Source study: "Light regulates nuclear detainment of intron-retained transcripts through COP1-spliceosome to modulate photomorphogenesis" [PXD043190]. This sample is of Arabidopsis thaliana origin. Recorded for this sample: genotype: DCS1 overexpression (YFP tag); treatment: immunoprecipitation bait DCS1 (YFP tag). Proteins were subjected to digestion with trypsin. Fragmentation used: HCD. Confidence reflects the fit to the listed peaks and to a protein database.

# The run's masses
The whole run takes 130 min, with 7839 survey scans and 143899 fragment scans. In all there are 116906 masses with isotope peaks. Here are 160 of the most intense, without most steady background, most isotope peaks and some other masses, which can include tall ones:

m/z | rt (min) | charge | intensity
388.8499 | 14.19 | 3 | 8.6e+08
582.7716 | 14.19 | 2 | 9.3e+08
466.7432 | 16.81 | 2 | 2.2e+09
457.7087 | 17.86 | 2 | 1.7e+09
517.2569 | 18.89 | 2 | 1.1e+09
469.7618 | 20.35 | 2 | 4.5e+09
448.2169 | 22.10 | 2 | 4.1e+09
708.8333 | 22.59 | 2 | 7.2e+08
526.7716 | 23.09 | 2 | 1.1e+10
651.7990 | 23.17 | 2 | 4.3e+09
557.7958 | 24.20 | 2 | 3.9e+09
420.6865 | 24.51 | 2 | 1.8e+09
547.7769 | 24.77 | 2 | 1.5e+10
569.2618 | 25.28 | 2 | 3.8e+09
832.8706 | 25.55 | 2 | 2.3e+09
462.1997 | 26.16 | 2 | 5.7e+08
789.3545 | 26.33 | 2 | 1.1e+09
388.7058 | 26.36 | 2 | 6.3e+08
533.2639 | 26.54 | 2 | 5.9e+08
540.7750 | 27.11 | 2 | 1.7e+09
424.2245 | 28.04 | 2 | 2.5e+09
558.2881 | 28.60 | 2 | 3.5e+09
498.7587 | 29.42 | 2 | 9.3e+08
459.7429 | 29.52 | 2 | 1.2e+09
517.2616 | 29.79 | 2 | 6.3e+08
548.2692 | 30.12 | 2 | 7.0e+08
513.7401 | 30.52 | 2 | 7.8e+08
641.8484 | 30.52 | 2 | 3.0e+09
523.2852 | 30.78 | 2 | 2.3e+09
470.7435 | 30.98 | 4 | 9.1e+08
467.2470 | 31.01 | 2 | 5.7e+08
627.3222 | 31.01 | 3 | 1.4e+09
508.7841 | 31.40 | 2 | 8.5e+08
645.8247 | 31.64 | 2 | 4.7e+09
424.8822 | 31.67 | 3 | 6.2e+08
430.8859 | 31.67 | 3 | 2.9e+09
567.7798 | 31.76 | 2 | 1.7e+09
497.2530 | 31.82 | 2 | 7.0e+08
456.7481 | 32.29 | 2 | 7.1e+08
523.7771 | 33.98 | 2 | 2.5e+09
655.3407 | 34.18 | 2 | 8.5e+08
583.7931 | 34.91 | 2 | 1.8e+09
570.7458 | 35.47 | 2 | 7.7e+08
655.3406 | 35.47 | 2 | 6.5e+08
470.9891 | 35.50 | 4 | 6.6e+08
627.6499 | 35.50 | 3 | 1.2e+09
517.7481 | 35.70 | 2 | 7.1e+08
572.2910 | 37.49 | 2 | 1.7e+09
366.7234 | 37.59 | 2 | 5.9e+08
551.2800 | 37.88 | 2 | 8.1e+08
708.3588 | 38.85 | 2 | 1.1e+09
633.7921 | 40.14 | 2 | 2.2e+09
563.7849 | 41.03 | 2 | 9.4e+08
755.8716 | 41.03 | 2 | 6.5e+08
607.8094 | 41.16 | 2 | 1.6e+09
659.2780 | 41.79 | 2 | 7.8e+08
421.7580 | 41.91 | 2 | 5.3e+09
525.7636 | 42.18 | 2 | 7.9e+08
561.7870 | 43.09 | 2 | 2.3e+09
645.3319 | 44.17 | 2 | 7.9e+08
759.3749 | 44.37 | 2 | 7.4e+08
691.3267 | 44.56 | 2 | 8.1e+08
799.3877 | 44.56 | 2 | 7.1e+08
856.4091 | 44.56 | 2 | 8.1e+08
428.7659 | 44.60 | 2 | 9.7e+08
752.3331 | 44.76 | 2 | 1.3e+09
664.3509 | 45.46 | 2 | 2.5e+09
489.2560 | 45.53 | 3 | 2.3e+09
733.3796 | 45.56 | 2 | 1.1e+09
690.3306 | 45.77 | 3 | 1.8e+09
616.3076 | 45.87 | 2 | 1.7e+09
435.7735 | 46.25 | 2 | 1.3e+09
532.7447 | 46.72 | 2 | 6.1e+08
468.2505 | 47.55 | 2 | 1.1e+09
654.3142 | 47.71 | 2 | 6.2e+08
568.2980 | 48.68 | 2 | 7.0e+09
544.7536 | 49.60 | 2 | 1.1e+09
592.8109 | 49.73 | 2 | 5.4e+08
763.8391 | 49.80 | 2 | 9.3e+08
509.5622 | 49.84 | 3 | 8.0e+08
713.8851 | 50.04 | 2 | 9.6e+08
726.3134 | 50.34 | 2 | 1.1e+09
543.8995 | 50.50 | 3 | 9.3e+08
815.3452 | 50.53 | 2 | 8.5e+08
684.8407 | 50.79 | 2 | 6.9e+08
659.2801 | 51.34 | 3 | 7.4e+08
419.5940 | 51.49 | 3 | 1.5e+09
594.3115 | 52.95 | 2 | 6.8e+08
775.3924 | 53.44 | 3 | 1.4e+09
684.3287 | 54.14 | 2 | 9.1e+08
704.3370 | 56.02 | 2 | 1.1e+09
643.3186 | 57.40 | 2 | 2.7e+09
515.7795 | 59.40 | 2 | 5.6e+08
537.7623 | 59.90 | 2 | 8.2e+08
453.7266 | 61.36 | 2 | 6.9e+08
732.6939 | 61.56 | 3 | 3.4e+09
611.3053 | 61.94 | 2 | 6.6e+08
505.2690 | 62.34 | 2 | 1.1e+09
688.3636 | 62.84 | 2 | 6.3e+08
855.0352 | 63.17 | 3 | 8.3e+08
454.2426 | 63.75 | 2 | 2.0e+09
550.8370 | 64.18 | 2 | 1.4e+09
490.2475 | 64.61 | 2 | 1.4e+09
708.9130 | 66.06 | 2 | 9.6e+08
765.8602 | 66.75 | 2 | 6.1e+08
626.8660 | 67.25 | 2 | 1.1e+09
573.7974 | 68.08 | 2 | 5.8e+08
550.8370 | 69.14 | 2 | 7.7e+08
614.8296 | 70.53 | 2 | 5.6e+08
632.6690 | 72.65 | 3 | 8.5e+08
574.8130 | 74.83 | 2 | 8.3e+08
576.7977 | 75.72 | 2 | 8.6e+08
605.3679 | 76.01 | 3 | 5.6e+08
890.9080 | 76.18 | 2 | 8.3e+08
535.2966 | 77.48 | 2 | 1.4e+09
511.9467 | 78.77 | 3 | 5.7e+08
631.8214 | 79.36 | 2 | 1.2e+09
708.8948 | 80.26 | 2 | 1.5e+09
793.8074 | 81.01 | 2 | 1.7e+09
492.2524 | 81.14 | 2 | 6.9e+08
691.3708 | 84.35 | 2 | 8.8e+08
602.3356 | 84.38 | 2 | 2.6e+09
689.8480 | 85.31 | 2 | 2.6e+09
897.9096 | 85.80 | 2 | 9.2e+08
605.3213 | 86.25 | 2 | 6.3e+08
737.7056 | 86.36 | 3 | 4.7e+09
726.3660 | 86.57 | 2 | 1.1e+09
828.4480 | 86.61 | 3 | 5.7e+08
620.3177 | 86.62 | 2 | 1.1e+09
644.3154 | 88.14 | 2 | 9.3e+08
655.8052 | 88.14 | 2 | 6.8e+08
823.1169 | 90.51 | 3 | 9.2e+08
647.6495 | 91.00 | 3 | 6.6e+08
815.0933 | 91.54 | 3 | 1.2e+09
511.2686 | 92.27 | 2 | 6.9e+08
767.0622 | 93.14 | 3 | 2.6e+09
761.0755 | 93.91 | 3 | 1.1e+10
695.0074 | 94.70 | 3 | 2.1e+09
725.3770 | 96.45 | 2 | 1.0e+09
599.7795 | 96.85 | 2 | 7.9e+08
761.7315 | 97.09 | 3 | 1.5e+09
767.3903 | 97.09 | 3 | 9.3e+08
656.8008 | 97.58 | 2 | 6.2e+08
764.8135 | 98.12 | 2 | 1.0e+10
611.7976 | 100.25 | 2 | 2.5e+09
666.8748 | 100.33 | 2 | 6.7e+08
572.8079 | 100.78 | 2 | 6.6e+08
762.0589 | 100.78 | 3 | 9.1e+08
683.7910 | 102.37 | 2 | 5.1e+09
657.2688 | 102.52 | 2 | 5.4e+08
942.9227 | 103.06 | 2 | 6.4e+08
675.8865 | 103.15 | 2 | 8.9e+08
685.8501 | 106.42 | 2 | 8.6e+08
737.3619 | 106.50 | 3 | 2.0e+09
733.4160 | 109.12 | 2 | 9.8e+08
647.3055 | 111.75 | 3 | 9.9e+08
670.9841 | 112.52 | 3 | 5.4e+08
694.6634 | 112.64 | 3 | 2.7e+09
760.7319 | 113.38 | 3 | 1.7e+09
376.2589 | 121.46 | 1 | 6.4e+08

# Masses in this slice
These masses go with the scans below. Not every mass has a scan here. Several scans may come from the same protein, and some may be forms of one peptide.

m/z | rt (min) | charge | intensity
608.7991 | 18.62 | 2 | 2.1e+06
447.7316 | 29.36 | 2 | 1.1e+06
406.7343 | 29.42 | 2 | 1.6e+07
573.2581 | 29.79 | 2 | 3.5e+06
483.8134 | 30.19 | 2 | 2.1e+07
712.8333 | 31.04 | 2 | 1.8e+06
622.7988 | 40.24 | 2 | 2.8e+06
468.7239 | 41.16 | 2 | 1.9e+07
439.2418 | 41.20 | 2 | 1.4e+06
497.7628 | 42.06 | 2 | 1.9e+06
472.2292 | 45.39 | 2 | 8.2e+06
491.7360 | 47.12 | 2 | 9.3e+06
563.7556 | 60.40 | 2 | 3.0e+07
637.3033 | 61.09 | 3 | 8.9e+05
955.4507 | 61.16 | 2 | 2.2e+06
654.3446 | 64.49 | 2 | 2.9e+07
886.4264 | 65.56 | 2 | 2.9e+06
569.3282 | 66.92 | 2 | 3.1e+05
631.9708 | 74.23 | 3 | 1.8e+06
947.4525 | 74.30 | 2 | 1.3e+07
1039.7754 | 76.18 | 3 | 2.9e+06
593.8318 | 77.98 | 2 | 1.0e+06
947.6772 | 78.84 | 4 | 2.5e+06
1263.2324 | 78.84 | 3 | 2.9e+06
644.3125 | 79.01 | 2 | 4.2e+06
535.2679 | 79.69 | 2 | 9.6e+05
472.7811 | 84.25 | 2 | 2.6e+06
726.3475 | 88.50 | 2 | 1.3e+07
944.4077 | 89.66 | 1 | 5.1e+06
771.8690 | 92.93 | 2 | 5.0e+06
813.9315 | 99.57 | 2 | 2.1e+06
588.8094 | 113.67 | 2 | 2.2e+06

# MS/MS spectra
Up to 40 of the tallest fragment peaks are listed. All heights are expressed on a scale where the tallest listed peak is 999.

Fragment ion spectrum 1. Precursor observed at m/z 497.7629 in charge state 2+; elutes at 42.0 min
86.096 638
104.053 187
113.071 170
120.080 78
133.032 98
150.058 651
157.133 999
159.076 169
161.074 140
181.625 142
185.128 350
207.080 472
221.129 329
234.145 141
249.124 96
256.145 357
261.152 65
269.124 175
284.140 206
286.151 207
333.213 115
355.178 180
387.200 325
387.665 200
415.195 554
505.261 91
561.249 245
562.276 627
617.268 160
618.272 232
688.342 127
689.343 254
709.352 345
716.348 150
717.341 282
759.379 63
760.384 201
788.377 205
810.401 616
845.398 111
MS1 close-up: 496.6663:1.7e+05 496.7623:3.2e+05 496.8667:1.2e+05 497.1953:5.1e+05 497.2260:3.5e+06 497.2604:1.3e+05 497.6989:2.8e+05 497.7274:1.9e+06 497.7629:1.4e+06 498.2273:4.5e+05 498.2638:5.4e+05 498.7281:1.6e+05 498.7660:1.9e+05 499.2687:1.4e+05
ID: AITFGGDVSK [99%]
Protein: 3-oxoacyl-[acyl-carrier-protein] reductase, chloroplastic (At1g24360, P33207)
Explained peaks: {"234.145": "y2", "333.213": "y3", "505.261": "y5", "562.276": "y6", "709.352": "y7", "355.178": "y7(2+)", "810.401": "y8", "185.128": "b2", "157.133": "a2", "86.096": "immonium L/I", "120.080": "immonium F"}

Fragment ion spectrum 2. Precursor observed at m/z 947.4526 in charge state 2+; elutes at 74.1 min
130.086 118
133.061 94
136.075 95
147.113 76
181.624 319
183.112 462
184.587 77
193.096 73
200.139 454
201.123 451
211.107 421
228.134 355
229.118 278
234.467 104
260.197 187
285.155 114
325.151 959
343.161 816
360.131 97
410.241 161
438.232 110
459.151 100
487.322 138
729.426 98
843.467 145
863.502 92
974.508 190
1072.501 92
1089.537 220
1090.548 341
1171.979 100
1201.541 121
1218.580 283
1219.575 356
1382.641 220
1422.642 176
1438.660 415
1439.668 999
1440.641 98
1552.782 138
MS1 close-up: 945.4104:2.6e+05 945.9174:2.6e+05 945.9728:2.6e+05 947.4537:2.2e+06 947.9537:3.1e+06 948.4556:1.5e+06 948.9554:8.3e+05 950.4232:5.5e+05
ID: EVNIGYEDMNNQQVLK [99%]
Protein: Protease Do-like 2, chloroplastic (DEGP2, O82261)
Explained peaks: {"147.113": "y1", "260.197": "y2", "487.322": "y4", "729.426": "y6", "843.467": "y7", "974.508": "y8", "1089.537": "y9", "1218.580": "y10", "1438.660": "y12", "229.118": "b2", "343.161": "b3", "130.086": "y1-17", "1072.501": "y9-17", "211.107": "b2-18", "325.151": "b3-18", "438.232": "b4-18", "201.123": "a2", "200.139": "int(NI-28)", "228.134": "int(NI)", "285.155": "int(NIG)", "360.131": "int(MNN)", "136.075": "immonium Y", "1219.575": "y10+i"}

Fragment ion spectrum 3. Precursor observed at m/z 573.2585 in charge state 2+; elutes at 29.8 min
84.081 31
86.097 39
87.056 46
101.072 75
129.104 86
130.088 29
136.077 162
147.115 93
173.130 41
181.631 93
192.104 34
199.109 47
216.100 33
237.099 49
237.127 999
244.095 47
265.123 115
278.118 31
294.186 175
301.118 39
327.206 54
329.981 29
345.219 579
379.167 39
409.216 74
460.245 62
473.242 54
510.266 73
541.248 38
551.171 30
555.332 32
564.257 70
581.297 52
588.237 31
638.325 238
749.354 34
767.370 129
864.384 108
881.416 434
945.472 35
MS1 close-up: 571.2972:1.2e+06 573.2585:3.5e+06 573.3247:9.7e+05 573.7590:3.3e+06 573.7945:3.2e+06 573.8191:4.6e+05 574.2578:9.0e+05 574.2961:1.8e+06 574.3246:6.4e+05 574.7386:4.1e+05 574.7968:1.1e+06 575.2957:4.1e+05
ID: TYNEGATDFK [99%]
Protein: At1g73885 (Q8L713)
Explained peaks: {"147.115": "y1", "294.186": "y2", "409.216": "y3", "510.266": "y4", "581.297": "y5", "638.325": "y6", "767.370": "y7", "881.416": "y8", "265.123": "b2", "379.167": "b3", "129.104": "y1-18", "130.088": "y1-17", "749.354": "y7-18", "864.384": "y8-17", "237.127": "a2", "216.100": "int(NE-28)", "244.095": "int(NE)", "278.118": "int(YN)", "301.118": "int(NEG)", "84.081": "immonium K-17", "87.056": "immonium N", "136.077": "immonium Y"}

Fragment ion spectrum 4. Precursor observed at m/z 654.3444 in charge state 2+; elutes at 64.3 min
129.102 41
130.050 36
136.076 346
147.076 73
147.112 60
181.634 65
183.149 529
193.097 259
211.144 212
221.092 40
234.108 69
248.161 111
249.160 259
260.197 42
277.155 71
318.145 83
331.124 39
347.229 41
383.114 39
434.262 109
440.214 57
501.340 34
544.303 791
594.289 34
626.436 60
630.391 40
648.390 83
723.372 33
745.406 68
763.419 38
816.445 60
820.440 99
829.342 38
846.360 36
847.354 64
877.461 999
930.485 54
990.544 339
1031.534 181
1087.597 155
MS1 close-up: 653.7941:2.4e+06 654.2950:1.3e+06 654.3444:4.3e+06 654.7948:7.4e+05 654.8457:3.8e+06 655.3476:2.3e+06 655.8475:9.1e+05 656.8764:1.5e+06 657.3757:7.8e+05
ID: GYPLGGDTISVTK [99%]
Protein: Protease Do-like 2, chloroplastic (DEGP2, O82261)
Explained peaks: {"147.112": "y1", "248.161": "y2", "347.229": "y3", "434.262": "y4", "648.390": "y6", "763.419": "y7", "820.440": "y8", "877.461": "y9", "990.544": "y10", "1087.597": "y11", "544.303": "y11(2+)", "221.092": "b2", "318.145": "b3", "129.102": "y1-18", "745.406": "y7-18", "193.097": "a2", "183.149": "int(PL-28)", "211.144": "int(PL)", "331.124": "int(GGDT)", "440.214": "int(PLGGD)", "136.076": "immonium Y"}

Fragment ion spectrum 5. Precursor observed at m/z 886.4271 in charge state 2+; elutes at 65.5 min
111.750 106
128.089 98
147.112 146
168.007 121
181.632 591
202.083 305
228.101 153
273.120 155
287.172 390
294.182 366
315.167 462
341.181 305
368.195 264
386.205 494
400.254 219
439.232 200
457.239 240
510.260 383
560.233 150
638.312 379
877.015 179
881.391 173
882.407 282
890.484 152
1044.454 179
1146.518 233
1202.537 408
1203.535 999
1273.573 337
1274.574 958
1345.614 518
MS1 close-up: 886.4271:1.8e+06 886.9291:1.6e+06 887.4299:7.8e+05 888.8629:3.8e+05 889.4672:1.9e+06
Relative to scan 3, this peptide measures about 626.34 Da heavier. Recurring here: scan 3's y1, y2, y4 and y6.
ID: ISGGLAAGTYNEGATDFK [90%]; ISGGALAGTYNEGATDFK [5%]
These differ by one swap of neighbours.
Protein: At1g73885 (Q8L713)
Explained peaks for the first candidate: {"147.112": "y1", "294.182": "y2", "510.260": "y4", "638.312": "y6", "881.391": "y8", "1044.454": "y9", "1202.537": "y11", "1273.573": "y12", "315.167": "b4", "1345.614": "b15-18", "287.172": "a4", "202.083": "int(SGG)"}

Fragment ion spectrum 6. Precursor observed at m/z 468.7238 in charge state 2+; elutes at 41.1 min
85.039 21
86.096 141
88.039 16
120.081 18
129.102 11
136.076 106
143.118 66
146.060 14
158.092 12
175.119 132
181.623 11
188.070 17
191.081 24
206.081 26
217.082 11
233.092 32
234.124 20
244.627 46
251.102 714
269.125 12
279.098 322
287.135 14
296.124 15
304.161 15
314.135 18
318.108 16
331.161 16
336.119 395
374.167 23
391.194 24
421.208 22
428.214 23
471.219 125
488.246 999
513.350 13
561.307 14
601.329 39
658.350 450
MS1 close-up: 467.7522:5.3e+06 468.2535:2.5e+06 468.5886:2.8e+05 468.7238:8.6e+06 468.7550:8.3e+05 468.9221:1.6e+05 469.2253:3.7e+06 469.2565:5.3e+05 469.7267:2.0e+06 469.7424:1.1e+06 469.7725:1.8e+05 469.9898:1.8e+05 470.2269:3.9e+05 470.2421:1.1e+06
ID: DYGIPSER [99%]
Protein: Protease Do-like 2, chloroplastic (DEGP2, O82261)
Explained peaks: {"175.119": "y1", "304.161": "y2", "391.194": "y3", "488.246": "y4", "244.627": "y4(2+)", "601.329": "y5", "658.350": "y6", "279.098": "b2", "336.119": "b3", "158.092": "y1-17", "287.135": "y2-17", "374.167": "y3-17", "471.219": "y4-17", "318.108": "b3-18", "88.039": "a1", "251.102": "a2", "217.082": "int(SE)", "296.124": "int(PSE-18)", "314.135": "int(PSE)", "86.096": "immonium L/I", "136.076": "immonium Y"}

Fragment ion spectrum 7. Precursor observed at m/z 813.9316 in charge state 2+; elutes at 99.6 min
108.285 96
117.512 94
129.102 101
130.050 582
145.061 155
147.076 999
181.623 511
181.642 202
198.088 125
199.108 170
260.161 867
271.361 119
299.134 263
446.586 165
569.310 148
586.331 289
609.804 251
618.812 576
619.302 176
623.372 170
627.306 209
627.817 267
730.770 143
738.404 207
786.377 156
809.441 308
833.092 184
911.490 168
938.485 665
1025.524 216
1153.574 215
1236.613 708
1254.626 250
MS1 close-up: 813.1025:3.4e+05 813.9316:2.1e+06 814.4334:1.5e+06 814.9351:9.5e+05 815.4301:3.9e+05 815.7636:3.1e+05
ID: LPTPTLDAESQTLLQ [99%]
Protein: Lysine-specific demethylase JMJ30 (JMJ30, Q8RWR1)
Explained peaks: {"147.076": "y1", "260.161": "y2", "623.372": "b6", "738.404": "b7", "809.441": "b8", "938.485": "b9", "1025.524": "b10", "1153.574": "b11", "1254.626": "b12", "130.050": "y1-17", "1236.613": "b12-18", "199.108": "int(PT)"}

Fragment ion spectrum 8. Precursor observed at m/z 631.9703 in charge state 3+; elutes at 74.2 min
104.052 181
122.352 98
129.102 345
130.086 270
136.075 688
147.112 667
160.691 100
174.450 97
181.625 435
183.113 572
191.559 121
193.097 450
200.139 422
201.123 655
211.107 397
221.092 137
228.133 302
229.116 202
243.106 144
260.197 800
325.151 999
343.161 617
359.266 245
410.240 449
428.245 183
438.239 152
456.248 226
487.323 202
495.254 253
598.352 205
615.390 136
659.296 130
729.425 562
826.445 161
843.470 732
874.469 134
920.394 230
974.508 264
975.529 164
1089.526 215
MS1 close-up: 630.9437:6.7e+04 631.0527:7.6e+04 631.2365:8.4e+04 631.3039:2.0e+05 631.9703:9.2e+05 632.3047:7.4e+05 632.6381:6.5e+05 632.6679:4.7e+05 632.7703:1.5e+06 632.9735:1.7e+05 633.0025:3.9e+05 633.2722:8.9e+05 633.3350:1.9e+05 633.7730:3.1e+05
Same neutral mass as scan 2, at another charge and at about the same time. Recurring here: that scan's b3, y1, y2, y4, y6, y7, y8 and y9.
ID: EVNIGYEDMNNQQVLK [99%]
Protein: Protease Do-like 2, chloroplastic (DEGP2, O82261)
Explained peaks: {"147.112": "y1", "260.197": "y2", "359.266": "y3", "487.323": "y4", "615.390": "y5", "729.425": "y6", "843.470": "y7", "974.508": "y8", "1089.526": "y9", "229.116": "b2", "343.161": "b3", "456.248": "b4", "920.394": "b8", "129.102": "y1-18", "130.086": "y1-17", "598.352": "y5-17", "826.445": "y7-17", "211.107": "b2-18", "325.151": "b3-18", "438.239": "b4-18", "495.254": "b5-18", "659.296": "b6-17", "201.123": "a2", "193.097": "int(GY-28)", "200.139": "int(NI-28)", "221.092": "int(GY)", "228.133": "int(NI)", "104.052": "immonium M", "136.075": "immonium Y"}

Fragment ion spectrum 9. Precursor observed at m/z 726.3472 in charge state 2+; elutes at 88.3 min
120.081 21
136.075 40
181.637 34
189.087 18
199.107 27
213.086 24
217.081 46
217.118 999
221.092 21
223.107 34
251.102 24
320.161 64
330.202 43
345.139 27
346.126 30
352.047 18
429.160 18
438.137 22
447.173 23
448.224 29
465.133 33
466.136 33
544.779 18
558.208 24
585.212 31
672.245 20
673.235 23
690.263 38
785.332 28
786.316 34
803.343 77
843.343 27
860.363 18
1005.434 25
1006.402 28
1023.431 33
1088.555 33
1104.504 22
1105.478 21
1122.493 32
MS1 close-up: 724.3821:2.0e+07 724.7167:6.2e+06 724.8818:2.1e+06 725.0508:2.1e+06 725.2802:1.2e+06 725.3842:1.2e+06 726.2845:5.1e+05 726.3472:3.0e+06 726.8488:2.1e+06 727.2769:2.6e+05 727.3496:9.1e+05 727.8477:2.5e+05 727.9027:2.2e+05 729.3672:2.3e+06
ID: SEETENIGYVIPT [99%]
Protein: Protease Do-like 2, chloroplastic (DEGP2, O82261)
Explained peaks: {"217.118": "y2", "330.202": "y3", "217.081": "b2", "346.126": "b3", "447.173": "b4", "690.263": "b6", "803.343": "b7", "860.363": "b8", "1023.431": "b9", "1122.493": "b10", "199.107": "y2-18", "1088.555": "y10-18", "429.160": "b4-18", "558.208": "b5-18", "672.245": "b6-18", "673.235": "b6-17", "785.332": "b7-18", "786.316": "b7-17", "843.343": "b8-17", "1005.434": "b9-18", "1006.402": "b9-17", "1104.504": "b10-18", "1105.478": "b10-17", "189.087": "a2", "221.092": "int(GY)", "320.161": "int(GYV)", "345.139": "int(TEN)", "136.075": "immonium Y"}

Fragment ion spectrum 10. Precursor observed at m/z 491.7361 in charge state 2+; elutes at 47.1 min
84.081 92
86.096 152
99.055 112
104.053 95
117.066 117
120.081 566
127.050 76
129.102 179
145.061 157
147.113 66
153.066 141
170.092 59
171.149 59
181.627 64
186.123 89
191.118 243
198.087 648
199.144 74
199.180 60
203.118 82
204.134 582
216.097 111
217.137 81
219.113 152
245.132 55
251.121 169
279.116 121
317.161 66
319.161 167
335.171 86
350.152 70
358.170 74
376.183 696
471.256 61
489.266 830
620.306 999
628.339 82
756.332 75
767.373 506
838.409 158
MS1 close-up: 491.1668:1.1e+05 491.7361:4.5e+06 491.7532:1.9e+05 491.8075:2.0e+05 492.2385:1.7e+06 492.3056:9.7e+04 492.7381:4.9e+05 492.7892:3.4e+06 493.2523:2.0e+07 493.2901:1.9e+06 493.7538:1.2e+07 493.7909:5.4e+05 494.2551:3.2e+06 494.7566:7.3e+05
ID: GSAFMIGDGK [99%]
Protein: Protease Do-like 2, chloroplastic (DEGP2, O82261)
Explained peaks: {"147.113": "y1", "204.134": "y2", "319.161": "y3", "376.183": "y4", "489.266": "y5", "620.306": "y6", "767.373": "y7", "838.409": "y8", "145.061": "b2", "216.097": "b3", "129.102": "y1-18", "186.123": "y2-18", "358.170": "y4-18", "471.256": "y5-18", "127.050": "b2-18", "198.087": "b3-18", "117.066": "a2", "191.118": "int(AF-28)", "217.137": "int(MI-28)", "219.113": "int(AF)", "245.132": "int(MI)", "251.121": "int(FM-28)", "279.116": "int(FM)", "350.152": "int(AFM)", "84.081": "immonium K-17", "86.096": "immonium L/I", "104.053": "immonium M", "120.081": "immonium F"}

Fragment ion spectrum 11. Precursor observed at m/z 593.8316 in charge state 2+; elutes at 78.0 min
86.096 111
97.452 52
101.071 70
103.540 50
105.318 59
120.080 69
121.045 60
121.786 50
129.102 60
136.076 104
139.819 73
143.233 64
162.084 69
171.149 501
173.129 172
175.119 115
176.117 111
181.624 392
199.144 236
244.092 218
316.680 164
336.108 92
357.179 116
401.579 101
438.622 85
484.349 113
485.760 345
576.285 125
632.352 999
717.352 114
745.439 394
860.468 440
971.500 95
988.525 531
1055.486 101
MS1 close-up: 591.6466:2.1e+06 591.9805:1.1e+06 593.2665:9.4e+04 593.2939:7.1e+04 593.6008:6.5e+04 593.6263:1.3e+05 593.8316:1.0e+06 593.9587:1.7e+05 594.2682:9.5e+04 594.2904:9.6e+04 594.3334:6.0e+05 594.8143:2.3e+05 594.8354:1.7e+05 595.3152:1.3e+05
ID: VVQDLPNVFR [99%]
Protein: Protein ACTIVITY OF BC1 COMPLEX KINASE 1, chloroplastic (ABC1K1, Q8RWG1)
Explained peaks: {"175.119": "y1", "632.352": "y5", "316.680": "y5(2+)", "745.439": "y6", "860.468": "y7", "988.525": "y8", "199.144": "b2", "971.500": "y8-17", "485.760": "y8-18(2+)", "171.149": "a2", "244.092": "int(QD)", "357.179": "int(QDL)", "86.096": "immonium L/I", "101.071": "immonium Q", "120.080": "immonium F"}

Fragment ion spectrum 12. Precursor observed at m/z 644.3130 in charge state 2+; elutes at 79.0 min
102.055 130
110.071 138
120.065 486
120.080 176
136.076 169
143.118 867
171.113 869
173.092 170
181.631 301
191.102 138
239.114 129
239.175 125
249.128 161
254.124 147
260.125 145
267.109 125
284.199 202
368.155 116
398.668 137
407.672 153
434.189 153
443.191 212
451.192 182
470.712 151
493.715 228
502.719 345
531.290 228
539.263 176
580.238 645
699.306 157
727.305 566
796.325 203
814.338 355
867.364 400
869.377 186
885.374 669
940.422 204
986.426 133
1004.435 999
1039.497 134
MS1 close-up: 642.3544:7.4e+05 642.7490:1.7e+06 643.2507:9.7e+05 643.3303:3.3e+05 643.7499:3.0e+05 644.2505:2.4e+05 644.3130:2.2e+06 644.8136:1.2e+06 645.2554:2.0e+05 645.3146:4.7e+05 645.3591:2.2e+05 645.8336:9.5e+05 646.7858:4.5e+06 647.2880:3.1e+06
ID: GLLPDTHEFSAT [65%]
Protein: 2-hydroxyacyl-CoA lyase (HACL, Q9LF46), if the peptide is right
Explained peaks: {"120.065": "y1", "191.102": "y2", "1004.435": "y9", "502.719": "y9(2+)", "171.113": "b2", "284.199": "b3", "102.055": "y1-18", "173.092": "y2-18", "260.125": "y3-18", "986.426": "y9-18", "493.715": "y9-18(2+)", "143.118": "a2", "239.114": "int(TH)", "267.109": "int(HE)", "368.155": "int(THE)", "451.192": "int(PDTH)", "580.238": "int(PDTHE)", "727.305": "int(PDTHEF)", "110.071": "immonium H", "120.080": "immonium F"}

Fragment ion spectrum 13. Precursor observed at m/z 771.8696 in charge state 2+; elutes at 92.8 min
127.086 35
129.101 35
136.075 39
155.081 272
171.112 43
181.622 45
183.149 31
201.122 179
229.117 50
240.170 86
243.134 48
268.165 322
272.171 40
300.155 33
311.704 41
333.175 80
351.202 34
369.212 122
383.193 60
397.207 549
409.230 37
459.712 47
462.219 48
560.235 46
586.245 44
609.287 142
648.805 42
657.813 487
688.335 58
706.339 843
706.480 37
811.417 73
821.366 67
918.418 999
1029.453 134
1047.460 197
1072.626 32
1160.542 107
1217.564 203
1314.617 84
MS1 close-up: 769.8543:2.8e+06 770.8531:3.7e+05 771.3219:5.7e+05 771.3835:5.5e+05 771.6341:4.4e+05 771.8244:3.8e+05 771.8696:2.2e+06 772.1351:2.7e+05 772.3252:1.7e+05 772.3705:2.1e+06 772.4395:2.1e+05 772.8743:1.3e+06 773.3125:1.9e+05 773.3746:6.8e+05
ID: DLPGLEPDPFEGEK [99%]
Protein: At1g73885 (Q8L713)
Explained peaks: {"333.175": "y3", "462.219": "y4", "609.287": "y5", "706.339": "y6", "821.366": "y7", "918.418": "y8", "459.712": "y8(2+)", "1047.460": "y9", "1160.542": "y10", "1217.564": "y11", "1314.617": "y12", "657.813": "y12(2+)", "229.117": "b2", "383.193": "b4", "129.101": "y1-18", "1029.453": "y9-18", "648.805": "y12-18(2+)", "201.122": "a2", "127.086": "int(PG-28)", "155.081": "int(PG)", "171.112": "int(GL)", "243.134": "int(LE)", "268.165": "int(LPG)", "300.155": "int(GLE)", "397.207": "int(PGLE)", "560.235": "int(PFEGE)", "586.245": "int(PDPFE)"}

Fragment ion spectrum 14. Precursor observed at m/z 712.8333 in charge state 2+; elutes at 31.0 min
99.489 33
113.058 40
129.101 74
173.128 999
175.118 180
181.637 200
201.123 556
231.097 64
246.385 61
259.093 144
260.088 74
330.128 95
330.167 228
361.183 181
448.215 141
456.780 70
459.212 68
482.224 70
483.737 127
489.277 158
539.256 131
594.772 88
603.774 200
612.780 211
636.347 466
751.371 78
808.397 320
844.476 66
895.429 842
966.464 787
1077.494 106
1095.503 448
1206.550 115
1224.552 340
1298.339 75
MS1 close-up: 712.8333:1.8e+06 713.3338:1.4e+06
ID: SLEEASGDFKGER [99%]
Protein: Lysine-specific demethylase JMJ30 (JMJ30, Q8RWR1)
Explained peaks: {"175.118": "y1", "361.183": "y3", "489.277": "y4", "636.347": "y5", "751.371": "y6", "808.397": "y7", "895.429": "y8", "448.215": "y8(2+)", "966.464": "y9", "483.737": "y9(2+)", "1095.503": "y10", "1224.552": "y11", "612.780": "y11(2+)", "201.123": "b2", "330.167": "b3", "459.212": "b4", "1077.494": "y10-18", "539.256": "y10-18(2+)", "1206.550": "y11-18", "603.774": "y11-18(2+)", "173.128": "a2", "231.097": "int(EE-28)", "259.093": "int(EE)", "260.088": "int(SGD)", "330.128": "int(EEA)"}

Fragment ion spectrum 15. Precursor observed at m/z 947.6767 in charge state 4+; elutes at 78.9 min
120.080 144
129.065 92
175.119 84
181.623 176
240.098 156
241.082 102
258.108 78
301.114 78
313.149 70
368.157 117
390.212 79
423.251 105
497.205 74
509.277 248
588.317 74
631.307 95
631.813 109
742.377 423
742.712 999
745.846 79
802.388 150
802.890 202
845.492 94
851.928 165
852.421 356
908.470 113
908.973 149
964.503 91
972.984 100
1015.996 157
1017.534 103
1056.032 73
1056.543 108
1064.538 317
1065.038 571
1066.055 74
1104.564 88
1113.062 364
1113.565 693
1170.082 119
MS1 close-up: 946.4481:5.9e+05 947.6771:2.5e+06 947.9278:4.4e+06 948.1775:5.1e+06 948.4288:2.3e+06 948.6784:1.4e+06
ID: EQQEEGNEGFDGENPPSQIVINDEDGDRTVVNTR [90%]
Protein: At1g73885 (Q8L713)
Explained peaks: {"175.119": "y1", "390.212": "y3", "845.492": "y7", "423.251": "y7(2+)", "1017.534": "y9", "509.277": "y9(2+)", "631.307": "y11(2+)", "745.846": "y13(2+)", "802.388": "y14(2+)", "851.928": "y15(2+)", "908.470": "y16(2+)", "1015.996": "y18(2+)", "1064.538": "y19(2+)", "1113.062": "y20(2+)", "742.377": "y20(3+)", "1170.082": "y21(2+)", "258.108": "b2", "1056.032": "y19-17(2+)", "1104.564": "y20-17(2+)", "240.098": "b2-18", "241.082": "b2-17", "368.157": "b3-18", "497.205": "b4-18", "301.114": "int(EGN)", "313.149": "int(PSQ)", "120.080": "immonium F", "631.813": "y11(2+)+i", "742.712": "y20(3+)+i", "802.890": "y14(2+)+i", "908.973": "y16(2+)+i", "1056.543": "y19-17(2+)+i", "1065.038": "y19(2+)+i", "1113.565": "y20(2+)+i"}

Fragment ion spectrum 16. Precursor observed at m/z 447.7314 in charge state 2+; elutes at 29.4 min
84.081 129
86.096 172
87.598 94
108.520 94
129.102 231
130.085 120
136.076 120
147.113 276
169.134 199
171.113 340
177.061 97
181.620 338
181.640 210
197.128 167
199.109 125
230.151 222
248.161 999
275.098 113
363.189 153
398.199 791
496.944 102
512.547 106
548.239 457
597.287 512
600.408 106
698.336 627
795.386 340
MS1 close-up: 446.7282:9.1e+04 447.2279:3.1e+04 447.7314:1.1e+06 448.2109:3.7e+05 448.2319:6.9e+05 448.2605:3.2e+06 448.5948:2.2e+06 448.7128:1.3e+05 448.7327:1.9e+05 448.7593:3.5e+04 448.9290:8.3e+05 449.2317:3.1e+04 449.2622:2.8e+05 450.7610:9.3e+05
ID: VPTSFDTK [99%]
Protein: non-specific serine/threonine protein kinase (At1g66940, A0A1P8AVN7)
Explained peaks: {"147.113": "y1", "248.161": "y2", "363.189": "y3", "597.287": "y5", "698.336": "y6", "795.386": "y7", "398.199": "y7(2+)", "197.128": "b2", "129.102": "y1-18", "130.085": "y1-17", "230.151": "y2-18", "169.134": "a2", "171.113": "int(PT-28)", "199.109": "int(PT)", "548.239": "int(PTSFD)", "84.081": "immonium K-17"}

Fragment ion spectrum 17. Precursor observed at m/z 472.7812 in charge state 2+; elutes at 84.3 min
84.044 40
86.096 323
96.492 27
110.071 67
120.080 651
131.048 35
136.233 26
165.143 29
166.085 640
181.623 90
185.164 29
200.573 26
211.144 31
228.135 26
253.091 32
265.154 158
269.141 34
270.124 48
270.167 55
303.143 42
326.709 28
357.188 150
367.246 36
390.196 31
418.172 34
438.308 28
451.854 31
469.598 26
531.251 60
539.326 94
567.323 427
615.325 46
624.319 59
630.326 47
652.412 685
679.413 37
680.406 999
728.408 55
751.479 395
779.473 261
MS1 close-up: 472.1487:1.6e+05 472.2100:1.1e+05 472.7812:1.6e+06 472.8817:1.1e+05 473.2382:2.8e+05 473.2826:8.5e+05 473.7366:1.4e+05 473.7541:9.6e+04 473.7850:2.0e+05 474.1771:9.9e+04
ID: AERPLIVF [95%]
Protein: 2-hydroxyacyl-CoA lyase (HACL, Q9LF46)
Explained peaks: {"166.085": "y1", "265.154": "y2", "357.188": "b3", "567.323": "b5", "680.406": "b6", "779.473": "b7", "539.326": "a5", "652.412": "a6", "751.479": "a7", "211.144": "int(PL)", "367.246": "int(RPL)", "84.044": "immonium E-18", "86.096": "immonium L/I", "120.080": "immonium F"}

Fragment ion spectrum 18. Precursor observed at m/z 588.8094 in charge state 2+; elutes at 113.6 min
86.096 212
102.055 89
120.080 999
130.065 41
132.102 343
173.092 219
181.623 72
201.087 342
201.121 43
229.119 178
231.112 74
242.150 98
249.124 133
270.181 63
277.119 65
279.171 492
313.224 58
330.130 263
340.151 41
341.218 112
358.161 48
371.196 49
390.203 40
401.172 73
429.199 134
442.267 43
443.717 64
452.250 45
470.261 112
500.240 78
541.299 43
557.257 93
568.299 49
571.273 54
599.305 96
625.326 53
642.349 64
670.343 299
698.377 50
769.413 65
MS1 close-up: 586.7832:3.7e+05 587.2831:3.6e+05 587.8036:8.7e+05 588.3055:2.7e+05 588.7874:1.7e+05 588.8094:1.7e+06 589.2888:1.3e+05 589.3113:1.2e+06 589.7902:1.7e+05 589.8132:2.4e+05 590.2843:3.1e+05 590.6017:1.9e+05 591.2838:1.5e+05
ID: AEEVAGLVEFL [99%]
Protein: 3-oxoacyl-[acyl-carrier-protein] reductase, chloroplastic (At1g24360, P33207)
Explained peaks: {"132.102": "y1", "279.171": "y2", "201.087": "b2", "330.130": "b3", "429.199": "b4", "500.240": "b5", "557.257": "b6", "670.343": "b7", "769.413": "b8", "390.203": "y3-18", "173.092": "a2", "642.349": "a7", "201.121": "int(EV-28)", "229.119": "int(EV)", "242.150": "int(AGL)", "249.124": "int(EF-28)", "270.181": "int(GLV)", "277.119": "int(EF)", "340.151": "int(EEV-18)", "341.218": "int(VAGL)", "358.161": "int(EEV)", "86.096": "immonium L/I", "102.055": "immonium E", "120.080": "immonium F"}

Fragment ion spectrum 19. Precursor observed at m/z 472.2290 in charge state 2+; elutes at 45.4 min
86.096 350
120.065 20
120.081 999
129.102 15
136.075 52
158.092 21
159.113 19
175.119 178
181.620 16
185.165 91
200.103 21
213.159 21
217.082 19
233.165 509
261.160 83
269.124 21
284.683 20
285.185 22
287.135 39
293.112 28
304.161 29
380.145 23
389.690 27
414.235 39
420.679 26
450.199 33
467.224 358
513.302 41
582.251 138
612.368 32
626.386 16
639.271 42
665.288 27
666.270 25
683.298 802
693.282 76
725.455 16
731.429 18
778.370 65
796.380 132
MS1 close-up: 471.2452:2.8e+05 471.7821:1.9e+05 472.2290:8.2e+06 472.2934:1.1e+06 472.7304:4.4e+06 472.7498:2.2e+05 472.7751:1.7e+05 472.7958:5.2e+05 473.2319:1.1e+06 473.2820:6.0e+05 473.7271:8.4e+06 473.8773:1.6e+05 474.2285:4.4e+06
ID: FLTDYER [99%]
Protein: Protease Do-like 2, chloroplastic (DEGP2, O82261)
Explained peaks: {"175.119": "y1", "304.161": "y2", "467.224": "y3", "582.251": "y4", "683.298": "y5", "796.380": "y6", "261.160": "b2", "158.092": "y1-17", "287.135": "y2-17", "450.199": "y3-17", "665.288": "y5-18", "666.270": "y5-17", "778.370": "y6-18", "389.690": "y6-18(2+)", "233.165": "a2", "217.082": "int(TD)", "293.112": "int(YE)", "380.145": "int(TDY)", "86.096": "immonium L/I", "120.081": "immonium F", "136.075": "immonium Y"}

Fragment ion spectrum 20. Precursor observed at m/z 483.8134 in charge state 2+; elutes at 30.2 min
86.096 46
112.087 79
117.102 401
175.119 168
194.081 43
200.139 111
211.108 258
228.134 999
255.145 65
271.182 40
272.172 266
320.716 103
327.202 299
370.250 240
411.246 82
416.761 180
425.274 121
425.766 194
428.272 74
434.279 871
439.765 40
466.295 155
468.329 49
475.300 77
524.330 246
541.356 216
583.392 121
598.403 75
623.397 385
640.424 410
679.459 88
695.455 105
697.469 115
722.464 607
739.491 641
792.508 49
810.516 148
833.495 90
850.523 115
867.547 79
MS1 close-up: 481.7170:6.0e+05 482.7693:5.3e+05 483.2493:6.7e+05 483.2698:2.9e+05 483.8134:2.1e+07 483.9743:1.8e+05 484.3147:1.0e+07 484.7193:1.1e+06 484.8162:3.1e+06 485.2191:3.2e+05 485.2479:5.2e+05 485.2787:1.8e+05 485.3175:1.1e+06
ID: VQVVLRPR [99%]
Protein: Protease Do-like 2, chloroplastic (DEGP2, O82261)
Explained peaks: {"175.119": "y1", "272.172": "y2", "428.272": "y3", "541.356": "y4", "271.182": "y4(2+)", "640.424": "y5", "320.716": "y5(2+)", "739.491": "y6", "370.250": "y6(2+)", "867.547": "y7", "434.279": "y7(2+)", "228.134": "b2", "327.202": "b3", "695.455": "b6", "792.508": "b7", "255.145": "y2-17", "411.246": "y3-17", "524.330": "y4-17", "623.397": "y5-17", "722.464": "y6-17", "850.523": "y7-17", "425.766": "y7-17(2+)", "211.108": "b2-17", "200.139": "a2", "475.300": "precursor-17(2+)", "468.329": "int(VVLR)", "86.096": "immonium L/I", "112.087": "immonium R-17"}

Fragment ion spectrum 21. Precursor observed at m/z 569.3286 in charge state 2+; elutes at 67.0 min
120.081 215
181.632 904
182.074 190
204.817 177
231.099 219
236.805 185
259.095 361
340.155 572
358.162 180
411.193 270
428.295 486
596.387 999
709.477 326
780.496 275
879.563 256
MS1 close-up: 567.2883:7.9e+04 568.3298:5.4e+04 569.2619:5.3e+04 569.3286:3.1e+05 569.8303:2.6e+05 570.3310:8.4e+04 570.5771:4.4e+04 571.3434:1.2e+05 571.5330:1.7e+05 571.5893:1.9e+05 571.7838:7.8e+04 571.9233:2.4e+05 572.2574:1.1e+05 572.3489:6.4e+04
ID: EEVALPAPIAK [90%]
Protein: eIF-2-alpha kinase GCN2 (GCN2, Q9LX30)
Explained peaks: {"428.295": "y4", "596.387": "y6", "709.477": "y7", "780.496": "y8", "879.563": "y9", "259.095": "b2", "358.162": "b3", "340.155": "b3-18", "411.193": "b4-18", "231.099": "a2"}

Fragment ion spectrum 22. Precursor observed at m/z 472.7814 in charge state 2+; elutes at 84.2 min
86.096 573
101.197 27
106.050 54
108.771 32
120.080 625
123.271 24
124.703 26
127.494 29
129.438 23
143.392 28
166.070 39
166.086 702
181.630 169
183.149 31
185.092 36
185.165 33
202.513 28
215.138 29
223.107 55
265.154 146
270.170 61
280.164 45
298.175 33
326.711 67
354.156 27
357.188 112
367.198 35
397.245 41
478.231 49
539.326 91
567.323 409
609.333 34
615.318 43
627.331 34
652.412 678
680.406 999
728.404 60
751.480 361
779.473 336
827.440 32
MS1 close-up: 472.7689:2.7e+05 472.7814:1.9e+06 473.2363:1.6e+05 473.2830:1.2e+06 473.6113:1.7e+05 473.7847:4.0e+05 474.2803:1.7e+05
Same precursor as scan 17 and at about the same time. The peaks in common include that scan's b3, b5, b6, b7, y1 and y2.
ID: AERPLIVF [95%]
Protein: 2-hydroxyacyl-CoA lyase (HACL, Q9LF46)
Explained peaks: {"166.086": "y1", "265.154": "y2", "357.188": "b3", "567.323": "b5", "680.406": "b6", "779.473": "b7", "539.326": "a5", "652.412": "a6", "751.480": "a7", "86.096": "immonium L/I", "120.080": "immonium F"}

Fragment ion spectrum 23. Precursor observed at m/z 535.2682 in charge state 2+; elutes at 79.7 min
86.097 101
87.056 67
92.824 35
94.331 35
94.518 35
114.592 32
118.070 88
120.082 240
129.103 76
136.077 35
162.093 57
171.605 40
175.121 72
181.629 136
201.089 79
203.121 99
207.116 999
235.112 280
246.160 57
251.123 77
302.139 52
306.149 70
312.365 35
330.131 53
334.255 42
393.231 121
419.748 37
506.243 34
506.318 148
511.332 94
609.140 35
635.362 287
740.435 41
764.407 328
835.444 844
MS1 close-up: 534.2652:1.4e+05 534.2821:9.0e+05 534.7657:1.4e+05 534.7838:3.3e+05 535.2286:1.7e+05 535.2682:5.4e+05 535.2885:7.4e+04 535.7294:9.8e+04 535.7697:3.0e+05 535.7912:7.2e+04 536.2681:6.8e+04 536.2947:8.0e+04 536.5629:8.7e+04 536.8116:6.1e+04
ID: SFAEEIFAR [99%]
Protein: Pre-mRNA-splicing factor ATP-dependent RNA helicase DEAH1 (ESP3, Q8VY00)
Explained peaks: {"175.121": "y1", "246.160": "y2", "393.231": "y3", "506.318": "y4", "635.362": "y5", "764.407": "y6", "835.444": "y7", "235.112": "b2", "306.149": "b3", "207.116": "a2", "201.089": "int(AE)", "86.097": "immonium L/I", "120.082": "immonium F"}

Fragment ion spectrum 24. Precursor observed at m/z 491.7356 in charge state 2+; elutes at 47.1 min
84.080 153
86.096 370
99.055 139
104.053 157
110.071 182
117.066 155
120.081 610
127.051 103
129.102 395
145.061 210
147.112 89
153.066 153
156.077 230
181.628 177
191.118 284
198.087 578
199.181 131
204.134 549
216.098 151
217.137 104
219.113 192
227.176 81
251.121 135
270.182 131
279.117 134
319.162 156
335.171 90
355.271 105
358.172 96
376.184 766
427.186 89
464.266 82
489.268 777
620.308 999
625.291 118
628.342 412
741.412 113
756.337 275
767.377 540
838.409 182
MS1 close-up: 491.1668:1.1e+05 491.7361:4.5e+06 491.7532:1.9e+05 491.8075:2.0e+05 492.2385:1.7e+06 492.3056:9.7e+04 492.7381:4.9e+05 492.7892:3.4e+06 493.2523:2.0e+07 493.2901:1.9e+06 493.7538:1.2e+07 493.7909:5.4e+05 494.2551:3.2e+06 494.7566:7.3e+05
Same precursor as scan 10 and at about the same time. Recurring here: that scan's y1, y2, y3, y4, y5, y6, y7 and y8.
ID: GSAFMIGDGK [99%]
Protein: Protease Do-like 2, chloroplastic (DEGP2, O82261)
Explained peaks: {"147.112": "y1", "204.134": "y2", "319.162": "y3", "376.184": "y4", "489.268": "y5", "620.308": "y6", "767.377": "y7", "838.409": "y8", "145.061": "b2", "216.098": "b3", "129.102": "y1-18", "358.172": "y4-18", "127.051": "b2-18", "198.087": "b3-18", "117.066": "a2", "191.118": "int(AF-28)", "219.113": "int(AF)", "251.121": "int(FM-28)", "279.117": "int(FM)", "84.080": "immonium K-17", "86.096": "immonium L/I", "104.053": "immonium M", "120.081": "immonium F"}

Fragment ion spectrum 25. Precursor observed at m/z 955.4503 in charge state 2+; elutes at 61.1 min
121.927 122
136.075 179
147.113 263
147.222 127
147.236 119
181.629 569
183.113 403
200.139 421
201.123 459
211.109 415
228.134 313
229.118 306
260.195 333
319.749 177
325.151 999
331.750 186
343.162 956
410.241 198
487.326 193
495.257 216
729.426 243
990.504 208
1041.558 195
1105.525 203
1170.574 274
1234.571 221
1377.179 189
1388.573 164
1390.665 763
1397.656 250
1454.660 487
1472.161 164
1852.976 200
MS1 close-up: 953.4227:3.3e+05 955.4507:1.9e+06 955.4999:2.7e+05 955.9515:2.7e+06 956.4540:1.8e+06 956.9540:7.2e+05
Compared with scan 2, the neutral mass is about 16.00 Da heavier. Shared peaks include that scan's b2, b3, y1, y2, y4 and y6. Moved by the same mass: scan 2's y8 to 990.504, y9 to 1105.525, y10 to 1234.571, y12 to 1454.660.
ID: EVNIGYEDM[Oxidation]NNQQVLK [99%]
Protein: Protease Do-like 2, chloroplastic (DEGP2, O82261)
Explained peaks: {"147.113": "y1", "260.195": "y2", "487.326": "y4", "729.426": "y6", "990.504": "y8", "1105.525": "y9", "1234.571": "y10", "1454.660": "y12", "229.118": "b2", "343.162": "b3", "1170.574": "y10-64", "1390.665": "y12-64", "211.109": "b2-18", "325.151": "b3-18", "495.257": "b5-18", "201.123": "a2", "200.139": "int(NI-28)", "228.134": "int(NI)", "136.075": "immonium Y"}

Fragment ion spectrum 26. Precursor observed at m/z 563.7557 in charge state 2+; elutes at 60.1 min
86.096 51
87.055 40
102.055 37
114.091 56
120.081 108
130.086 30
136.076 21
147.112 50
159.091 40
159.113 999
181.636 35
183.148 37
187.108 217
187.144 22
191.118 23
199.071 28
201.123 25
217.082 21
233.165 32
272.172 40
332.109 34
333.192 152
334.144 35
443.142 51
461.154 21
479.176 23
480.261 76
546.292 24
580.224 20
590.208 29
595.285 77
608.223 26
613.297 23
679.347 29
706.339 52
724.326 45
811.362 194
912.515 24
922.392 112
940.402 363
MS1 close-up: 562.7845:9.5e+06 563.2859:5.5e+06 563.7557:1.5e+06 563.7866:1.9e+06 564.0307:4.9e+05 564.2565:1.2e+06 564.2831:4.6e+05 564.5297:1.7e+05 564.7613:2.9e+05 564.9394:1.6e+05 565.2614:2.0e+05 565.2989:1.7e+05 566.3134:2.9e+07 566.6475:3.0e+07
ID: SVESEDFWK [99%]
Protein: Protease Do-like 2, chloroplastic (DEGP2, O82261)
Explained peaks: {"147.112": "y1", "333.192": "y2", "480.261": "y3", "595.285": "y4", "724.326": "y5", "811.362": "y6", "940.402": "y7", "187.108": "b2", "130.086": "y1-17", "922.392": "y7-18", "159.113": "a2", "199.071": "int(ES-18)", "217.082": "int(ES)", "332.109": "int(SED)", "479.176": "int(SEDF)", "102.055": "immonium E", "120.081": "immonium F", "159.091": "immonium W"}

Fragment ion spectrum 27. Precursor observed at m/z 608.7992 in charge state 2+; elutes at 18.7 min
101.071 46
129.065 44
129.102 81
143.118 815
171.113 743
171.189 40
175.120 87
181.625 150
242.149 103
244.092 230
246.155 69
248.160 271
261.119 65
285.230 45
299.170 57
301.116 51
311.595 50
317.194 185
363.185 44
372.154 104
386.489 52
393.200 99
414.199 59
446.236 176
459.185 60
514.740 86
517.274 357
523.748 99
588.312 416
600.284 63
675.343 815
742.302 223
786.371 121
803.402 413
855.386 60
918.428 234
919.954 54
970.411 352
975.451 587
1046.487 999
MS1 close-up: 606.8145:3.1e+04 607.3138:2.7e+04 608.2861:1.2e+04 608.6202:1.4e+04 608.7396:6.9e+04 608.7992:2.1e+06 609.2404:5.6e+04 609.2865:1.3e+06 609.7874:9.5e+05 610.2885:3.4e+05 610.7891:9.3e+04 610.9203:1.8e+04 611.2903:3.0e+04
ID: AVAGDQSAAEAAR [99%]
Protein: Lysine-specific demethylase JMJ30 (JMJ30, Q8RWR1)
Explained peaks: {"175.120": "y1", "246.155": "y2", "317.194": "y3", "446.236": "y4", "517.274": "y5", "588.312": "y6", "675.343": "y7", "803.402": "y8", "918.428": "y9", "975.451": "y10", "1046.487": "y11", "523.748": "y11(2+)", "171.113": "b2", "242.149": "b3", "299.170": "b4", "414.199": "b5", "786.371": "y8-17", "393.200": "y8-18(2+)", "514.740": "y11-18(2+)", "143.118": "a2", "600.284": "precursor-17(2+)", "129.065": "int(AG)", "244.092": "int(DQ)", "301.116": "int(GDQ)", "372.154": "int(AGDQ)", "101.071": "immonium Q"}

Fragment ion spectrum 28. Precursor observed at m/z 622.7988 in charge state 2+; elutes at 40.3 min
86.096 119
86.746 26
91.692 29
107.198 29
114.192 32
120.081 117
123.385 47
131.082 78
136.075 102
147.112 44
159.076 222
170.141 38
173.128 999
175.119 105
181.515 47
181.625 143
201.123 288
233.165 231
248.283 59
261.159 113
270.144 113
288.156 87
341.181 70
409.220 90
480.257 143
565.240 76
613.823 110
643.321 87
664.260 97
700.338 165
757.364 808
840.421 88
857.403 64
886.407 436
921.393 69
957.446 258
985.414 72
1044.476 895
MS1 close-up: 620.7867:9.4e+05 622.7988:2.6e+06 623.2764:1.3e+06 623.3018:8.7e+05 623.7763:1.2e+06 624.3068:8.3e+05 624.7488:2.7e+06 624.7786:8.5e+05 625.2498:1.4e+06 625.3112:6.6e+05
ID: SISAEGGYAYAR [99%]
Protein: Lysine-specific demethylase JMJ30 (JMJ30, Q8RWR1)
Explained peaks: {"175.119": "y1", "409.220": "y3", "480.257": "y4", "643.321": "y5", "700.338": "y6", "757.364": "y7", "886.407": "y8", "957.446": "y9", "1044.476": "y10", "201.123": "b2", "288.156": "b3", "270.144": "b3-18", "341.181": "b4-18", "173.128": "a2", "131.082": "int(SA-28)", "159.076": "int(SA)", "86.096": "immonium L/I", "136.075": "immonium Y"}

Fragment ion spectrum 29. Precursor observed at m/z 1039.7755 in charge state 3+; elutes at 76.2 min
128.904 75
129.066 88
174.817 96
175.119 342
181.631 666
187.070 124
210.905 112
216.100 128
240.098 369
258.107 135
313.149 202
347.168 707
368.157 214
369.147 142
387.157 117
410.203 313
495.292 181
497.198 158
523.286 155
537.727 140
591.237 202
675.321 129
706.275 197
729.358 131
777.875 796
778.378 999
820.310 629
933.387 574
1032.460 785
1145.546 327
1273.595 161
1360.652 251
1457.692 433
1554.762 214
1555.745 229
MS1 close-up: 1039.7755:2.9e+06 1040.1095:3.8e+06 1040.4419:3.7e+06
Compared with scan 15, this peptide measures about 670.37 Da lighter. Shared peaks include scan 15's b2 and y1. Moved by the same mass, divided by the ion's charge: scan 15's y9 to 347.168 (y3 here), y19(2+) to 729.358 (y13(2+) here), y20(2+) to 777.875 (y14(2+) here).
ID: EQQEEGNEGFDGENPPSQIVINDEDGDR [90%]
Protein: At1g73885 (Q8L713)
Explained peaks: {"175.119": "y1", "347.168": "y3", "591.237": "y5", "706.275": "y6", "820.310": "y7", "933.387": "y8", "1032.460": "y9", "1145.546": "y10", "1273.595": "y11", "1360.652": "y12", "1457.692": "y13", "729.358": "y13(2+)", "1554.762": "y14", "777.875": "y14(2+)", "258.107": "b2", "240.098": "b2-18", "368.157": "b3-18", "369.147": "b3-17", "497.198": "b4-18", "187.070": "int(EG)", "216.100": "int(SQ)", "313.149": "int(PSQ)", "410.203": "int(PPSQ)", "523.286": "int(PPSQI)", "778.378": "y14(2+)+i"}

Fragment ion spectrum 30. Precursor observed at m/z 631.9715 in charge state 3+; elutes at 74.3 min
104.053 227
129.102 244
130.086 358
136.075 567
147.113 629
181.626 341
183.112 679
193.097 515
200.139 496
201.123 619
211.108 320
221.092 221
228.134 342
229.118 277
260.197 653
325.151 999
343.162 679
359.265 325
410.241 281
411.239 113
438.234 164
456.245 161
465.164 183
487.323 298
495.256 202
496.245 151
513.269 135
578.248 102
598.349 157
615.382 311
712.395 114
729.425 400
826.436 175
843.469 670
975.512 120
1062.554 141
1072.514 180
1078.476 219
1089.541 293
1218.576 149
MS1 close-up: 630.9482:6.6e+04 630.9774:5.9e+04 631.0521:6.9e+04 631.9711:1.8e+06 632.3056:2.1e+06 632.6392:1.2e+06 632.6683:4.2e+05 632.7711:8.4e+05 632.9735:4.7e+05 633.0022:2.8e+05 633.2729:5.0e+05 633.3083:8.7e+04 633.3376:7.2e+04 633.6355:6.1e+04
Same neutral mass as scan 2, at another charge and at about the same time. Recurring here: scan 2's b3, y1, y2, y4, y6, y7, y9 and y10.
ID: EVNIGYEDMNNQQVLK [99%]
Protein: Protease Do-like 2, chloroplastic (DEGP2, O82261)
Explained peaks: {"147.113": "y1", "260.197": "y2", "359.265": "y3", "487.323": "y4", "615.382": "y5", "729.425": "y6", "843.469": "y7", "1089.541": "y9", "1218.576": "y10", "229.118": "b2", "343.162": "b3", "456.245": "b4", "513.269": "b5", "129.102": "y1-18", "130.086": "y1-17", "598.349": "y5-17", "712.395": "y6-17", "826.436": "y7-17", "1072.514": "y9-17", "211.108": "b2-18", "325.151": "b3-18", "438.234": "b4-18", "495.256": "b5-18", "201.123": "a2", "193.097": "int(GY-28)", "200.139": "int(NI-28)", "221.092": "int(GY)", "228.134": "int(NI)", "465.164": "int(GYED)", "104.053": "immonium M", "136.075": "immonium Y"}

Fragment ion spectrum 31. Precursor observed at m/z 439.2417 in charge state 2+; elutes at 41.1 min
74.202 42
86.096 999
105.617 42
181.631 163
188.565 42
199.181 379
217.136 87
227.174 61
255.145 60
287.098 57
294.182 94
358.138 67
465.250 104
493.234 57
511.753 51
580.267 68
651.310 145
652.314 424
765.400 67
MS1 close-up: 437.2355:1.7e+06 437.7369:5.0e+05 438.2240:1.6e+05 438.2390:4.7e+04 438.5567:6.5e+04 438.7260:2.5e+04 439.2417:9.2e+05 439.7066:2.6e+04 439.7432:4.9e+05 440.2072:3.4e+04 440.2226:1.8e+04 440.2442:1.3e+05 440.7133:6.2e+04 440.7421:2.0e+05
ID: LLADGNFK [98%]
Protein: GTP 3',8-cyclase, mitochondrial (CNX2, Q39055)
Explained peaks: {"294.182": "y2", "465.250": "y4", "580.267": "y5", "651.310": "y6", "227.174": "b2", "199.181": "a2", "287.098": "int(DGN)", "358.138": "int(ADGN)", "86.096": "immonium L/I"}

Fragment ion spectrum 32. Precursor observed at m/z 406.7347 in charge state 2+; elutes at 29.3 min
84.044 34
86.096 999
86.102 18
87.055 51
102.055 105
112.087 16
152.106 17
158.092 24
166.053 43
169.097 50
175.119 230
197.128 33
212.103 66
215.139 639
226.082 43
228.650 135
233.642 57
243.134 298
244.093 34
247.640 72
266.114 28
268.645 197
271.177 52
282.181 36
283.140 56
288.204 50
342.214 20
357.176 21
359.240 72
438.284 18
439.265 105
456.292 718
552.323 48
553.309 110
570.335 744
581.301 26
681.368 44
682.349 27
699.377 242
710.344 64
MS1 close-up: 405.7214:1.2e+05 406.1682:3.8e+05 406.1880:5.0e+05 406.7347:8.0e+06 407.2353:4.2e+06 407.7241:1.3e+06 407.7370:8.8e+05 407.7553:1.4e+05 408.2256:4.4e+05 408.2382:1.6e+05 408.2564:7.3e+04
ID: LENPALR [99%]
Protein: Protease Do-like 2, chloroplastic (DEGP2, O82261)
Explained peaks: {"175.119": "y1", "288.204": "y2", "359.240": "y3", "456.292": "y4", "228.650": "y4(2+)", "570.335": "y5", "699.377": "y6", "243.134": "b2", "357.176": "b3", "158.092": "y1-17", "271.177": "y2-17", "342.214": "y3-17", "438.284": "y4-18", "439.265": "y4-17", "553.309": "y5-17", "681.368": "y6-18", "682.349": "y6-17", "215.139": "a2", "169.097": "int(PA)", "212.103": "int(NP)", "226.082": "int(EN-18)", "244.093": "int(EN)", "282.181": "int(PAL)", "283.140": "int(NPA)", "84.044": "immonium E-18", "86.096": "immonium L/I", "87.055": "immonium N", "102.055": "immonium E", "112.087": "immonium R-17"}

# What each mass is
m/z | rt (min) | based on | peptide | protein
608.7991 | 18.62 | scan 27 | AVAGDQSAAEAAR | JMJ30
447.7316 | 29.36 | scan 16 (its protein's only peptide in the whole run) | VPTSFDTK | non-specific serine/threonine protein kinase (A0A1P8AVN7) (rests on one peptide)
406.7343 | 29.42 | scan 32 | LENPALR | DEGP2
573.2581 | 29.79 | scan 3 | TYNEGATDFK | At1g73885 (Q8L713)
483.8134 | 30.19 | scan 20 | VQVVLRPR | DEGP2
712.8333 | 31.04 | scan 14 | SLEEASGDFKGER | JMJ30
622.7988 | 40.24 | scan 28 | SISAEGGYAYAR | JMJ30
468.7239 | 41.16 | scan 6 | DYGIPSER | DEGP2
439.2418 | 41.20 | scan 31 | LLADGNFK | CNX2
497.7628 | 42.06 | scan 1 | AITFGGDVSK | At1g24360
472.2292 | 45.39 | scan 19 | FLTDYER | DEGP2
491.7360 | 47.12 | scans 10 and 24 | GSAFMIGDGK | DEGP2
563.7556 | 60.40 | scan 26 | SVESEDFWK | DEGP2
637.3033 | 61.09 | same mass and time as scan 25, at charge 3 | EVNIGYEDM[Oxidation]NNQQVLK | DEGP2
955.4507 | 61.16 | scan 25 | EVNIGYEDM[Oxidation]NNQQVLK | DEGP2
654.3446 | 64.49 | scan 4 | GYPLGGDTISVTK | DEGP2
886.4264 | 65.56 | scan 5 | ISGGLAAGTYNEGATDFK | At1g73885 (Q8L713)
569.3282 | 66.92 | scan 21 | EEVALPAPIAK | GCN2
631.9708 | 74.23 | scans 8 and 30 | EVNIGYEDMNNQQVLK | DEGP2
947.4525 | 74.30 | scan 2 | EVNIGYEDMNNQQVLK | DEGP2
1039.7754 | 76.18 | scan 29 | EQQEEGNEGFDGENPPSQIVINDEDGDR | At1g73885 (Q8L713)
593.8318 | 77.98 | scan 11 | VVQDLPNVFR | ABC1K1
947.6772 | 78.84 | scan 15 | EQQEEGNEGFDGENPPSQIVINDEDGDRTVVNTR | At1g73885 (Q8L713)
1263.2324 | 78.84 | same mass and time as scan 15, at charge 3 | EQQEEGNEGFDGENPPSQIVINDEDGDRTVVNTR | At1g73885 (Q8L713)
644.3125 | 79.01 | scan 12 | GLLPDTHEFSAT (uncertain) | HACL, if the peptide is right
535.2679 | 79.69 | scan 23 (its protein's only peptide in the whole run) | SFAEEIFAR | ESP3 (rests on one peptide)
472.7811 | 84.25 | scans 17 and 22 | AERPLIVF | HACL
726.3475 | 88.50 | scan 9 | SEETENIGYVIPT | DEGP2
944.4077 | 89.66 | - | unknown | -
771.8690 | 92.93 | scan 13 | DLPGLEPDPFEGEK | At1g73885 (Q8L713)
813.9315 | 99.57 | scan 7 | LPTPTLDAESQTLLQ | JMJ30
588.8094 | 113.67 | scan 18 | AEEVAGLVEFL | At1g24360

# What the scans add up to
- Scans 1 and 18: 2 peptides of 3-oxoacyl-[acyl-carrier-protein] reductase, chloroplastic (At1g24360, P33207). These scans cover residues 128-137 and 287-297 of its 319 residues.
- Scans 2, 4, 6, 8, 9, 10, 19, 20, 24, 25, 26, 30 and 32: 9 peptides of Protease Do-like 2, chloroplastic (DEGP2, O82261). These scans cover residues 144-153, 195-203, 224-236, 289-301, 307-313, 330-336, 418-425, 494-509 and 560-567 of its 607 residues.
- Scans 3, 5, 13, 15 and 29: 5 peptides of At1g73885 (Q8L713). These scans cover residues 74-107, 122-135 and 156-173 of its 212 residues.
- Scans 7, 14, 27 and 28: 4 peptides of Lysine-specific demethylase JMJ30 (JMJ30, Q8RWR1). These scans cover residues 17-43, 48-60 and 139-151 of its 429 residues.